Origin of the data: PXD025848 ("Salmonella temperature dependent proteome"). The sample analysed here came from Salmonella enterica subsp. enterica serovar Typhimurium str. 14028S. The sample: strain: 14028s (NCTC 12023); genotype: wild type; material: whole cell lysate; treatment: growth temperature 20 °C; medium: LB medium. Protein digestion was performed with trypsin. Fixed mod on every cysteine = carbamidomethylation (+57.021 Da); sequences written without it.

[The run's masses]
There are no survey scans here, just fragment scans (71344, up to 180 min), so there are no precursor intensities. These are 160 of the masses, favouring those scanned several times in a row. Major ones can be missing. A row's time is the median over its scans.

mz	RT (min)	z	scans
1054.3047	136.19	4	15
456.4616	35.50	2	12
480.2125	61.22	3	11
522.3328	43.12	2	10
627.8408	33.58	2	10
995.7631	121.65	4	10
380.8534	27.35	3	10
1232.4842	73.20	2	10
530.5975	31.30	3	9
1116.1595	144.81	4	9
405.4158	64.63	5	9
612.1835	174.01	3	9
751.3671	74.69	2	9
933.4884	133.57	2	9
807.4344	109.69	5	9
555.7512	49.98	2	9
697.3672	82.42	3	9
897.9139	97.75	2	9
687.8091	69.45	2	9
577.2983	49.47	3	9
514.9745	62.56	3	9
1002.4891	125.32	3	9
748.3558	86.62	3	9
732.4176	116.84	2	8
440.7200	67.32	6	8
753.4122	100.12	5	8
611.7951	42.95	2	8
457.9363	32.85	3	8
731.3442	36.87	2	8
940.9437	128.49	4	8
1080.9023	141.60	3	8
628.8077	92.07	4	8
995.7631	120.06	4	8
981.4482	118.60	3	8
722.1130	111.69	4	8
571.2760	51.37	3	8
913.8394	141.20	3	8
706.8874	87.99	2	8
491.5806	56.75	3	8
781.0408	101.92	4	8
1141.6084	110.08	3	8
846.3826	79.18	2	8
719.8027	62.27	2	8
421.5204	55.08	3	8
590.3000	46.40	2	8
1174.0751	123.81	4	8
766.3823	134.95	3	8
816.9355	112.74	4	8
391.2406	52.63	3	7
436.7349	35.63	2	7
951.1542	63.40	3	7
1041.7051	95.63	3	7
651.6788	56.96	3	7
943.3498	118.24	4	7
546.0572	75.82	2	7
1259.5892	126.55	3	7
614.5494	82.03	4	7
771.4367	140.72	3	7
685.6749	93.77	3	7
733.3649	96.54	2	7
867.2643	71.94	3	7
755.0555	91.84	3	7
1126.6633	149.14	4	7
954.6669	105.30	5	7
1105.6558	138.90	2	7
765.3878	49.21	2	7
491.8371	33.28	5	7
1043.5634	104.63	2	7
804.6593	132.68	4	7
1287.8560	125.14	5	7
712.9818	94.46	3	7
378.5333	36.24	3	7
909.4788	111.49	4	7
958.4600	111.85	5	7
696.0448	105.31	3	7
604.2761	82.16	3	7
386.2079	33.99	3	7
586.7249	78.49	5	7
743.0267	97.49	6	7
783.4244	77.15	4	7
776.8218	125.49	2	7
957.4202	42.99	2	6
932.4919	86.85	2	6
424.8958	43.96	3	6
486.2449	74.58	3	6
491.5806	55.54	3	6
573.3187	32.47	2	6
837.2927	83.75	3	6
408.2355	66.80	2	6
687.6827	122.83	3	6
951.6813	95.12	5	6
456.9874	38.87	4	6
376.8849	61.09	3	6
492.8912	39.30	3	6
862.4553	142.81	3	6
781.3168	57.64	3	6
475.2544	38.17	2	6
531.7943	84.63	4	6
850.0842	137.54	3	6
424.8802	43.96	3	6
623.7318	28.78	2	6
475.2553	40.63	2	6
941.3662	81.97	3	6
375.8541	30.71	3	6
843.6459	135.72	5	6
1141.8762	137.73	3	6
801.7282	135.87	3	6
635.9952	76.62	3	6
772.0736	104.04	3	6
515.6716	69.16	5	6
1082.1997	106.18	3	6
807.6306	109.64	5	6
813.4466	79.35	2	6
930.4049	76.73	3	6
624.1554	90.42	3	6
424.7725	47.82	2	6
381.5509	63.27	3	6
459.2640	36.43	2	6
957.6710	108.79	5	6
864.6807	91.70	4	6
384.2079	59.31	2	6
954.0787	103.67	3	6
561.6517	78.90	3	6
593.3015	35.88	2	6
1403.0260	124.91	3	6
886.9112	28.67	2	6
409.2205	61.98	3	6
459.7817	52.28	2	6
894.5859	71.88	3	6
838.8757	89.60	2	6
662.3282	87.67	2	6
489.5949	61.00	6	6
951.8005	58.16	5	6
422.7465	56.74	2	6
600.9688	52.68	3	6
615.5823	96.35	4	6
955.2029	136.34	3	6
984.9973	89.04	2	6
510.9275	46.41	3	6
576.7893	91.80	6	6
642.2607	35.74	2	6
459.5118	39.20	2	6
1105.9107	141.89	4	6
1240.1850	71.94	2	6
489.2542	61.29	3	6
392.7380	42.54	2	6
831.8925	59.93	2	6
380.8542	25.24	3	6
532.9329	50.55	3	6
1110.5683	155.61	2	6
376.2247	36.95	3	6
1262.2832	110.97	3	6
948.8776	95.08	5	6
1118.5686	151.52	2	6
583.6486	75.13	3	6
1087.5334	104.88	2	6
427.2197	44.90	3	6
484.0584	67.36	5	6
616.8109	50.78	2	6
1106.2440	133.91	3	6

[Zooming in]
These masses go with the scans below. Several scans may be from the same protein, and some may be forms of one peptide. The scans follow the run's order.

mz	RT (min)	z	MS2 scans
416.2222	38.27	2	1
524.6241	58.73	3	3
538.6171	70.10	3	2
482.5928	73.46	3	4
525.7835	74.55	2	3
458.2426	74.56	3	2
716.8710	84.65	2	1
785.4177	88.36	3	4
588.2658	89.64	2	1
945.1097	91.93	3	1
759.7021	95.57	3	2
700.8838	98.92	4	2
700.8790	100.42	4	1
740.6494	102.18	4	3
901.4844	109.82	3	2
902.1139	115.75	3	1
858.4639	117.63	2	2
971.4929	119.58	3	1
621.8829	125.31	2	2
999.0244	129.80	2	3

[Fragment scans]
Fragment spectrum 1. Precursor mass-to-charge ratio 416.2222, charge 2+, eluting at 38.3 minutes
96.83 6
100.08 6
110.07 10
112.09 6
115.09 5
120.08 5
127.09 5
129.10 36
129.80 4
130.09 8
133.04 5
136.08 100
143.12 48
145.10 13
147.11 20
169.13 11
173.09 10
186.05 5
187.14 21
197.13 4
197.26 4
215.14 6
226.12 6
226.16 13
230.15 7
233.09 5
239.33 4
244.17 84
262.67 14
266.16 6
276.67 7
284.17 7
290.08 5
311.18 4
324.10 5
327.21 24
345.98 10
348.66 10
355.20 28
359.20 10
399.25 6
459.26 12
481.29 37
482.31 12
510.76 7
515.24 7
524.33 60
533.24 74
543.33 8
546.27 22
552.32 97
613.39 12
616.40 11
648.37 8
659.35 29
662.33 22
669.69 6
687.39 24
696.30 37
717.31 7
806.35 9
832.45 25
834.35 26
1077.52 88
ID: ATIDFHK
Assignment confidence: 0.40
Other possibilities: anything else, 0.60
Protein: Glucose-1-phosphate cytidylyltransferase (rfbF, P26396), if the peptide is right
Fragment assignments: 110.07: imm H, 120.08: imm F, 129.10: y1-H2O+, 130.09: y1-NH3+, 145.10: a2+, 147.11: y1+, 173.09: b2+, 284.17: y2+, 546.27: y4+, 659.35: y5+
Likely also present: GIRPGAYCEPK/3 at m/z 416.55, with 244.17: y2+, 327.21: b3+, 481.29: b5+, 533.24: y4+, 552.32: b6+, 696.30: y5+, 1077.52: y9+

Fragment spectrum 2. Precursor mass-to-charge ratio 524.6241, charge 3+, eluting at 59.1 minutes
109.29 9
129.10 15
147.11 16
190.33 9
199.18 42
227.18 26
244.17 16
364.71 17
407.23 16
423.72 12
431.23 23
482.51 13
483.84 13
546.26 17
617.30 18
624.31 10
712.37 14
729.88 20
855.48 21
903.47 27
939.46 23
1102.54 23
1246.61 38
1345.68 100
ID: ILVNTQAGRPDYPK
Assignment confidence: 0.99
Protein: TPR repeat-containing protein (yjcO, A0A0F6BAE0)
Fragment assignments: 129.10: y1-H2O+, 147.11: y1+, 199.18: a2+, 227.18: b2+, 244.17: y2+, 407.23: y3+, 729.88: y13++, 903.47: y8+, 1246.61: y11+, 1345.68: y12+

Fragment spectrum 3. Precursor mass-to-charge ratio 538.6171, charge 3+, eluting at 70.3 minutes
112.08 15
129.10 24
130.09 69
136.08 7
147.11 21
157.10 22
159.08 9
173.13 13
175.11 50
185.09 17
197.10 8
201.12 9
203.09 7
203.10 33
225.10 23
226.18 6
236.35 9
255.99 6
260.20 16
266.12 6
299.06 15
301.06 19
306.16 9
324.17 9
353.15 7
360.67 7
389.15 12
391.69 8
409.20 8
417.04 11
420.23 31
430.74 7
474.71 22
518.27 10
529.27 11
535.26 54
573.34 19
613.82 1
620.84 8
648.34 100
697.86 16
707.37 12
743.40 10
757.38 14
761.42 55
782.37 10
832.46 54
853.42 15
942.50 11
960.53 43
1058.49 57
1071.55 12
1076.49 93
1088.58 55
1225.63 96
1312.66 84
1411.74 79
ID: TTVSHQQALIDCLK
Assignment confidence: 0.99
Protein: Divalent-cation tolerance protein CutA (cutA, Q7CPA2)
Fragment assignments: 129.10: y1-H2O+, 130.09: y1-NH3+, 147.11: y1+, 173.13: int. TV-CO, 175.11: a2+, 185.09: b2-H2O+, 197.10: int. SH-CO, 201.12: int. TV, 203.10: b2+, 225.10: int. SH, 260.20: y2+, 266.12: int. HQ, 306.16: int. VSH-H2O, 324.17: int. VSH, 389.15: int. IDC, 391.69: b7++, 420.23: y3+, 535.26: y4+, 648.34: y5+, 697.86: y12-NH3++, 761.42: y6+, 782.37: b7+, 832.46: y7+, 853.42: b8+, 942.50: y8-H2O+, 960.53: y8+, 1071.55: y9-NH3+, 1088.58: y9+, 1225.63: y10+, 1312.66: y11+, 1411.74: y12+

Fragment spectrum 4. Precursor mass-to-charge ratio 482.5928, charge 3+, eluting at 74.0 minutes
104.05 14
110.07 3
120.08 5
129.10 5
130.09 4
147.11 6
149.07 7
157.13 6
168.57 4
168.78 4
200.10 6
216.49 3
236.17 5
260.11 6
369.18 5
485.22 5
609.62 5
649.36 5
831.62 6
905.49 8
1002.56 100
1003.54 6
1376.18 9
ID: MQAIPMTLRGAEK
Assignment confidence: 0.90
Protein: Transcription elongation factor GreA (greA, P64281)
Fragment assignments: 104.05: imm M, 129.10: y1-H2O+, 130.09: y1-NH3+, 147.11: y1+, 200.10: int. QA, 260.11: b2+, 649.36: y12-NH3++, 905.49: y8+, 1002.56: y9+

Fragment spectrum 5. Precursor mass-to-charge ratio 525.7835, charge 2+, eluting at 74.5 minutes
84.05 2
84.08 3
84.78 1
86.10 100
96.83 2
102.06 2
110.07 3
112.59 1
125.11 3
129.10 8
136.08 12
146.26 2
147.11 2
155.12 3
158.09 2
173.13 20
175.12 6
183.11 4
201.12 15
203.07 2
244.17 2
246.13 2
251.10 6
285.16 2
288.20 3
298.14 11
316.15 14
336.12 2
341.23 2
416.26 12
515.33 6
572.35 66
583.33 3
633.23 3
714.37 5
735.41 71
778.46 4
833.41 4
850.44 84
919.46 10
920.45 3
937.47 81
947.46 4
ID: LSDYGVQLR
Assignment confidence: 0.99
Protein: Small ribosomal subunit protein uS4 (rpsD, O54297)
Fragment assignments: 84.05: imm Q-NH3, 86.10: imm L/I, 136.08: imm Y, 158.09: y1-NH3+, 173.13: a2+, 175.12: y1+, 183.11: b2-H2O+, 201.12: b2+, 203.07: int. SD, 285.16: int. GVQ, 288.20: y2+, 298.14: b3-H2O+, 316.15: b3+, 336.12: int. DYG, 416.26: y3+, 515.33: y4+, 572.35: y5+, 735.41: y6+, 833.41: y7-NH3+, 850.44: y7+, 919.46: y8-H2O+, 920.45: y8-NH3+, 937.47: y8+

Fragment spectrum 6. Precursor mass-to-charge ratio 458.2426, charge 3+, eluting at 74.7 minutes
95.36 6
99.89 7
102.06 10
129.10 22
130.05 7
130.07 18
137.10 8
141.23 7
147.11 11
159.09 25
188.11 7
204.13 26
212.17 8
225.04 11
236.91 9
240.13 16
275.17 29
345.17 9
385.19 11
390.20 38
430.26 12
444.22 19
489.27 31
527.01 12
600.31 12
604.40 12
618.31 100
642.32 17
ID: EKPTWLEVDAGK
Assignment confidence: 0.99
Protein: Small ribosomal subunit protein uS4 (rpsD, O54297)
Fragment assignments: 102.06: a1+, 129.10: y1-H2O+, 147.11: y1+, 159.09: imm W, 204.13: y2+, 240.13: b2-H2O+, 275.17: y3+, 390.20: y4+, 489.27: y5+, 618.31: y6+, 642.32: b5+

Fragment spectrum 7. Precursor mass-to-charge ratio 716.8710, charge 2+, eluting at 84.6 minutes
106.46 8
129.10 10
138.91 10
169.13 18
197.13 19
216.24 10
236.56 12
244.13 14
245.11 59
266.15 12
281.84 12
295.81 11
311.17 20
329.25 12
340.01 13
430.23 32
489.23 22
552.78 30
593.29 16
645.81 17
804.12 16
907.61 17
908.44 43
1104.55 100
ID: ITNPVSLDYPDAK
Assignment confidence: 0.90
Protein: TPR repeat-containing protein (yjcO, A0A0F6BAE0)
Fragment assignments: 129.10: y1-H2O+, 197.13: b2-H2O+, 311.17: b3-H2O+, 430.23: y4+, 489.23: int. LDYP, 552.78: y10++, 593.29: y5+, 908.44: y8+, 1104.55: y10+

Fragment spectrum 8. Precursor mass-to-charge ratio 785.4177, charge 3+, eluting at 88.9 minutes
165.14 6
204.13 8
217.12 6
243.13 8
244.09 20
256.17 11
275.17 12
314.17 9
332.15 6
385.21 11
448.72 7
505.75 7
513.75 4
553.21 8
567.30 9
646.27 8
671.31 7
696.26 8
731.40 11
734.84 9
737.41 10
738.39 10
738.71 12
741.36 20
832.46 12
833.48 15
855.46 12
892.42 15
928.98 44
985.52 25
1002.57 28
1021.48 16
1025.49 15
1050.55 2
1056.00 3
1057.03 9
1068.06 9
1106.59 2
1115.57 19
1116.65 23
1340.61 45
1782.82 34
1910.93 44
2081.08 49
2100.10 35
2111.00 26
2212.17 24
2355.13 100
ID: AALELAEQREKPTWLEVDAGK
Assignment confidence: 0.90
Protein: Small ribosomal subunit protein uS4 (rpsD, O54297)
Fragment assignments: 204.13: y2+, 244.09: int. DAG, 256.17: b3+, 275.17: y3+, 314.17: int. ALE, 385.21: b4+, 731.40: y7+, 928.98: y16++, 985.52: y17++, 1106.59: y19++, 1115.57: y10+, 2081.08: y18-H2O+, 2212.17: y19+

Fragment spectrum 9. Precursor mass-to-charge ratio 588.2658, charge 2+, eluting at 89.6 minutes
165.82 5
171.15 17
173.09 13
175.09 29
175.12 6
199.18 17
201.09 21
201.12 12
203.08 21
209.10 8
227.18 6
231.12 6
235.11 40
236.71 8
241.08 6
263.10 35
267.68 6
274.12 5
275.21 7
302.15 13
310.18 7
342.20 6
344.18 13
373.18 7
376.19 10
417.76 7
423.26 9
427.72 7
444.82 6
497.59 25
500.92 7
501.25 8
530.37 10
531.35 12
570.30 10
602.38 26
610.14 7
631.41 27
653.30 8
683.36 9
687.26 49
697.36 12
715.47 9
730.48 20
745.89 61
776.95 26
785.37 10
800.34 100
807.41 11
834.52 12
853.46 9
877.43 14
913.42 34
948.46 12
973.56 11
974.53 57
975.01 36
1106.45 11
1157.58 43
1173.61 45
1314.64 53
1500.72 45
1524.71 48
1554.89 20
ID: DFIICCGYK
Assignment confidence: 0.95
Protein: Glucose-1-phosphate cytidylyltransferase (rfbF, P26396)
Fragment assignments: 235.11: a2+, 263.10: b2+, 310.18: y2+, 376.19: b3+, 687.26: y5+, 800.34: y6+, 913.42: y7+
Likely also present: AEEEIAALISK/2 at m/z 587.32, with 201.09: b2+, 531.35: y5+, 602.38: y6+, 715.47: y7+, 973.56: y9+

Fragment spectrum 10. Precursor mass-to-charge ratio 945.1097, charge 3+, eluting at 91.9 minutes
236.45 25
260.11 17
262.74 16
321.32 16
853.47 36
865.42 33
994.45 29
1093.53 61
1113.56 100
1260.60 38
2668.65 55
ID: VCYETGKPAQTEYNVVEFAADNTAR
Assignment confidence: 0.60
Other possibilities: anything else, 0.40
Protein: Dual-specificity RNA pseudouridine synthase RluA (rluA, Q8ZRV9), if the peptide is right
Fragment assignments: 260.11: b2+, 865.42: y8+, 994.45: y9+, 1093.53: y10+

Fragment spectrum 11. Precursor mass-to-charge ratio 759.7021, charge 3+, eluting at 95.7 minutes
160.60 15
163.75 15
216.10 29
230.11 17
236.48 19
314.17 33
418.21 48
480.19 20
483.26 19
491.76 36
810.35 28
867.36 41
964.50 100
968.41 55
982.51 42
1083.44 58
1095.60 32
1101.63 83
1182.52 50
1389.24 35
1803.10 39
ID: RVEPWNVTLVDTGDSSMTGGR
Assignment confidence: 0.90
Protein: Glucose-1-phosphate cytidylyltransferase (rfbF, P26396)
Fragment assignments: 216.10: int. TGG, 491.76: b8++, 810.35: y8+, 867.36: y9+, 964.50: b8-H2O+, 968.41: y10+, 982.51: b8+, 1083.44: y11+, 1095.60: b9+, 1182.52: y12+

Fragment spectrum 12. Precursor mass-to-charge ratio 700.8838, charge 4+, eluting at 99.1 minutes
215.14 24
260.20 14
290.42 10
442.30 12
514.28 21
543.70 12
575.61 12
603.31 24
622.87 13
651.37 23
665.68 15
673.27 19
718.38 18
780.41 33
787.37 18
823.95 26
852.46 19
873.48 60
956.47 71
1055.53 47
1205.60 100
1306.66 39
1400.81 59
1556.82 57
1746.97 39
ID: GLIGKEQDDVVVIKTPGGDVEYEVLK
Assignment confidence: 0.90
Protein: Transcription elongation factor GreA (greA, P64281)
Fragment assignments: 260.20: y2+, 442.30: int. VIKT, 603.31: y11++, 651.37: y5+, 780.41: y6+, 823.95: y15++, 873.48: y16++, 956.47: b9+, 1055.53: b10+, 1205.60: y11+, 1306.66: y12+

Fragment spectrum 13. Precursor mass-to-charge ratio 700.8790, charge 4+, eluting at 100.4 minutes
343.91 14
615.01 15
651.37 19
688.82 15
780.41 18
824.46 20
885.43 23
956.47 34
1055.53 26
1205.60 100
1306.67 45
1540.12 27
Same precursor as scan 12. The peaks in common include that scan's b9+, b10+, y5+, y6+ and y11+.
ID: GLIGKEQDDVVVIKTPGGDVEYEVLK
Assignment confidence: 0.60
Other possibilities: anything else, 0.40
Protein: Transcription elongation factor GreA (greA, P64281), if the peptide is right
Fragment assignments: 651.37: y5+, 780.41: y6+, 956.47: b9+, 1055.53: b10+, 1205.60: y11+

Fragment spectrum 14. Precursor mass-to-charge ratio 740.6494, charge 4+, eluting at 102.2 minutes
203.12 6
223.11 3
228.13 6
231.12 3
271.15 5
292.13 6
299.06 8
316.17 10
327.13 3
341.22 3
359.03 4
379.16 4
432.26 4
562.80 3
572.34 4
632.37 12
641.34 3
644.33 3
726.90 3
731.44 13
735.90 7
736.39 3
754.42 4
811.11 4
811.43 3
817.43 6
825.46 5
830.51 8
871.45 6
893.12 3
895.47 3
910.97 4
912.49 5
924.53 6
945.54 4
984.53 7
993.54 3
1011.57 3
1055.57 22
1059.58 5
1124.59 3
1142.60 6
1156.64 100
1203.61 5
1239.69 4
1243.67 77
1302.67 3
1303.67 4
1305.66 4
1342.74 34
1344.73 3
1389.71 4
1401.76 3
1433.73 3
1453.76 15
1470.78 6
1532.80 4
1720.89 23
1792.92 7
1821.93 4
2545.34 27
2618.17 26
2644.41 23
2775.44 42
ID: AIMVN(+0.98)GRVVNIASYQVSPNDVVSIREK
Assignment confidence: 0.70
Other possibilities: AIMVNGRVVN(+0.98)IASYQVSPNDVVSIREK, 0.20
Positional isomers that this scan does not fully resolve.
Protein: Small ribosomal subunit protein uS4 (rpsD, O54297)
Fragment assignments, taking the likeliest candidate: 203.12: int. MV-CO, 228.13: int. NI, 231.12: int. MV, 292.13: int. YQ, 316.17: b3+, 327.13: int. PND, 379.16: int. SYQ, 432.26: y3+, 632.37: y5+, 726.90: y13-H2O++, 731.44: y6+, 735.90: y13++, 736.39: precursor-NH3++++, 817.43: y14++, 830.51: y7+, 945.54: y8+, 1055.57: b10+, 1059.58: y9+, 1156.64: y10+, 1239.69: b12+, 1243.67: y11+, 1342.74: y12+, 1453.76: y13-NH3+, 1720.89: y15+, 2545.34: y23+, 2644.41: y24+, 2775.44: y25+

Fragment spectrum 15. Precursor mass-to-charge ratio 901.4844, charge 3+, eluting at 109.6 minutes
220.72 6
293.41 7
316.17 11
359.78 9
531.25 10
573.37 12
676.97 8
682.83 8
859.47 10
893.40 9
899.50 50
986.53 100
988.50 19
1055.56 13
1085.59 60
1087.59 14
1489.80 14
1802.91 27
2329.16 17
ID: AIMVNGRVVN(+0.98)IASYQVSPNDVVSIR
Assignment confidence: 0.70
Other possibilities: AIMVN(+0.98)GRVVNIASYQVSPNDVVSIR, 0.15; anything else, 0.15
Positional isomers that this scan does not fully resolve.
Protein: Small ribosomal subunit protein uS4 (rpsD, O54297)
Fragment assignments, taking the likeliest candidate: 316.17: b3+, 573.37: y5+, 899.50: y8+, 986.53: y9+, 1055.56: b10+, 1085.59: y10+, 1087.59: y20++, 1489.80: b14+

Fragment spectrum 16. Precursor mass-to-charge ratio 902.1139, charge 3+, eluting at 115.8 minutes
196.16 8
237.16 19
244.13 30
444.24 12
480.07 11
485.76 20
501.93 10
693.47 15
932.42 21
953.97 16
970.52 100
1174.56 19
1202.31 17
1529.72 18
ID: TAALWQQLADAQSSFDPRQQWGKA via the M+1 peak
Assignment confidence: 0.25
Other possibilities: TAALWQ(+0.98)QLADAQSSFDPRQQWGKA, 0.10; TAALWQQ(+0.98)LADAQSSFDPRQQWGKA, 0.10; TAALWQQLADAQ(+0.98)SSFDPRQQWGKA, 0.10; anything else, 0.45
The extra dalton could be deamidation or an isotope peak.
Protein: Curved DNA-binding protein (cbpA, P63263), if the peptide is right
Fragment assignments, taking the likeliest candidate: 244.13: b3+, 485.76: y8++, 970.52: y8+

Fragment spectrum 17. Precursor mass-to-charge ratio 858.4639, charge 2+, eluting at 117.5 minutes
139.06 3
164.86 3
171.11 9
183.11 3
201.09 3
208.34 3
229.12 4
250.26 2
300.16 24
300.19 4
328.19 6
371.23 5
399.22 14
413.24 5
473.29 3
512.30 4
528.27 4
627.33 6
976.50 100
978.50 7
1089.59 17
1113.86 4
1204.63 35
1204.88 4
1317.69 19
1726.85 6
ID: VAEVIDIPFCVAGGIR
Assignment confidence: 0.90
Protein: Imidazole glycerol phosphate synthase subunit HisF (hisF, P0A1R2)
Fragment assignments: 171.11: b2+, 201.09: int. AE, 229.12: int. EV, 300.16: b3+, 328.19: int. VID, 371.23: a4+, 399.22: b4+, 413.24: int. AEVI, 473.29: y5+, 512.30: b5+, 627.33: b6+, 976.50: y9+, 1089.59: y10+, 1204.63: y11+, 1317.69: y12+

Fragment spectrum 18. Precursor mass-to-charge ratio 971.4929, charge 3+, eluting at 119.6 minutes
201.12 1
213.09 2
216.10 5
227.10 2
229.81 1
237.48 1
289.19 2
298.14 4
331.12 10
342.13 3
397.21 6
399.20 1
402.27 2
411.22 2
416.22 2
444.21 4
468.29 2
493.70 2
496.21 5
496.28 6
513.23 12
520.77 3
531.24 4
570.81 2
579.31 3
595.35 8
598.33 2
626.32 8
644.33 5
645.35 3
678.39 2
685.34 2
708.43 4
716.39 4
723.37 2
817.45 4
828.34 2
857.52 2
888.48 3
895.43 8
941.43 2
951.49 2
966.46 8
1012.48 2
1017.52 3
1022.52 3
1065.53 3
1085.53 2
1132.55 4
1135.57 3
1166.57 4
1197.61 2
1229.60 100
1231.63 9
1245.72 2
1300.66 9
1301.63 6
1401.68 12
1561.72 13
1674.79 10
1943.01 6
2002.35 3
ID: SQDISIPEAVVVLCTAPDEATAQDLAAK
Assignment confidence: 0.99
Protein: Divalent-cation tolerance protein CutA (cutA, Q7CPA2)
Fragment assignments: 201.12: y2-NH3+, 213.09: int. PD, 216.10: b2+, 227.10: int. PE, 289.19: y3+, 298.14: int. PEA, 331.12: b3+, 342.13: int. PDE, 397.21: int. PEAV, 402.27: y4+, 411.22: int. IPEA, 416.22: a4+, 444.21: b4+, 496.28: int. PEAVV, 513.23: b5-H2O+, 531.24: b5+, 595.35: int. PEAVVV, 626.32: b6-H2O+, 644.33: b6+, 645.35: y6+, 716.39: y7+, 723.37: b7-H2O+, 817.45: y8+, 888.48: y9+, 1017.52: y10+, 1022.52: b10-H2O+, 1132.55: y11+, 1229.60: y12+, 1300.66: y13+, 1401.68: y14+, 1561.72: y15+, 1674.79: y16+

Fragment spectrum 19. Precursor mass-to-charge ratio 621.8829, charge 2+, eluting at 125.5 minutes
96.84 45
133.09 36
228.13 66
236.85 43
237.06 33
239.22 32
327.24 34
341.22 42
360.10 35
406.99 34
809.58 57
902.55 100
ID: LNLIAPVLFSR
Assignment confidence: 0.55
Other possibilities: anything else, 0.45
Protein: NikB (nikB, A0A410J987), if the peptide is right
Fragment assignments: 228.13: b2+, 341.22: b3+, 902.55: y8+

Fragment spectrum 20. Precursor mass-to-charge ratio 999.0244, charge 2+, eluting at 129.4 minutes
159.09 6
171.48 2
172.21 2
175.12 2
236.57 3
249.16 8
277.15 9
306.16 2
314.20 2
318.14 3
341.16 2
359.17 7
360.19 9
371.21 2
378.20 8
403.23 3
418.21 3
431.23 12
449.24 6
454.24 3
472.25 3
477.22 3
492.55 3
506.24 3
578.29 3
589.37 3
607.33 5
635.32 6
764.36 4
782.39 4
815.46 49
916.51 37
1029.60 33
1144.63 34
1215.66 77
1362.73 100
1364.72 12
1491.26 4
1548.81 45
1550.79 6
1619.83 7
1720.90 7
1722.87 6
ID: LYTAWFADLTPETLVTR
Assignment confidence: 0.99
Protein: Glutathione synthetase (gshB, P58580)
Fragment assignments: 159.09: imm W, 175.12: y1+, 249.16: a2+, 277.15: b2+, 341.16: int. TAW-H2O, 359.17: int. TAW, 360.19: b3-H2O+, 378.20: b3+, 431.23: b4-H2O+, 449.24: b4+, 506.24: int. TAWF, 589.37: y5+, 607.33: a5+, 635.32: b5+, 782.39: b6+, 815.46: y7+, 916.51: y8+, 1029.60: y9+, 1144.63: y10+, 1215.66: y11+, 1362.73: y12+, 1548.81: y13+, 1619.83: y14+, 1720.90: y15+

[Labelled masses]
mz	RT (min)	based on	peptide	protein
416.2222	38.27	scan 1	ATIDFHK (only a guess)	rfbF, if the peptide is right
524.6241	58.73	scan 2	ILVNTQAGRPDYPK	yjcO
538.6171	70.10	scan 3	TTVSHQQALIDCLK	cutA
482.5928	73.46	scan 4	MQAIPMTLRGAEK	greA
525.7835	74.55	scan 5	LSDYGVQLR	rpsD
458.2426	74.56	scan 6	EKPTWLEVDAGK	rpsD
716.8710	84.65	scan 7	ITNPVSLDYPDAK	yjcO
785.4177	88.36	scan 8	AALELAEQREKPTWLEVDAGK	rpsD
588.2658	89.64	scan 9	DFIICCGYK	rfbF
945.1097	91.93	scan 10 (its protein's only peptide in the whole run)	VCYETGKPAQTEYNVVEFAADNTAR (uncertain)	rluA, if the peptide is right (rests on one peptide)
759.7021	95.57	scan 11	RVEPWNVTLVDTGDSSMTGGR	rfbF
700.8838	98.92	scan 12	GLIGKEQDDVVVIKTPGGDVEYEVLK	greA
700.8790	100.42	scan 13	GLIGKEQDDVVVIKTPGGDVEYEVLK (uncertain)	greA, if the peptide is right
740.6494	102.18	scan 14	AIMVN(+0.98)GRVVNIASYQVSPNDVVSIREK (site uncertain)	rpsD
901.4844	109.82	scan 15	AIMVNGRVVN(+0.98)IASYQVSPNDVVSIR (site uncertain)	rpsD
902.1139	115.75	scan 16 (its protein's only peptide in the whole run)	TAALWQQLADAQSSFDPRQQWGKA via the M+1 peak (only a guess)	cbpA, if the peptide is right (rests on one peptide)
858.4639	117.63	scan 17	VAEVIDIPFCVAGGIR	hisF
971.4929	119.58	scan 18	SQDISIPEAVVVLCTAPDEATAQDLAAK	cutA
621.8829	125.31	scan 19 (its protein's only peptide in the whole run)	LNLIAPVLFSR (uncertain)	nikB, if the peptide is right (rests on one peptide)
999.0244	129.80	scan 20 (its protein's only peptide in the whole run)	LYTAWFADLTPETLVTR	gshB (rests on one peptide)

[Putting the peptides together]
- Scans 2 and 7: 2 peptides of TPR repeat-containing protein (yjcO, A0A0F6BAE0). These scans cover residues 78-90 and 111-124 of its 229 residues.
- Scans 3 and 18: 2 peptides of Divalent-cation tolerance protein CutA (cutA, Q7CPA2). These scans cover residues 6-33 and 71-84 of its 115 residues.
- Scans 4 and 12: 2 peptides of Transcription elongation factor GreA (greA, P64281). These scans cover residues 1-13 and 129-154 of its 158 residues. Scan 13 may belong here too.
- Scans 5, 6, 8, 14 and 15: 5 peptides of Small ribosomal subunit protein uS4 (rpsD, O54297). These scans cover residues 48-56, 122-148 and 157-177 of its 206 residues.
- Scans 9 and 11: 2 peptides of Glucose-1-phosphate cytidylyltransferase (rfbF, P26396). These scans cover residues 48-56 and 89-109 of its 257 residues. Scan 1 may belong here too.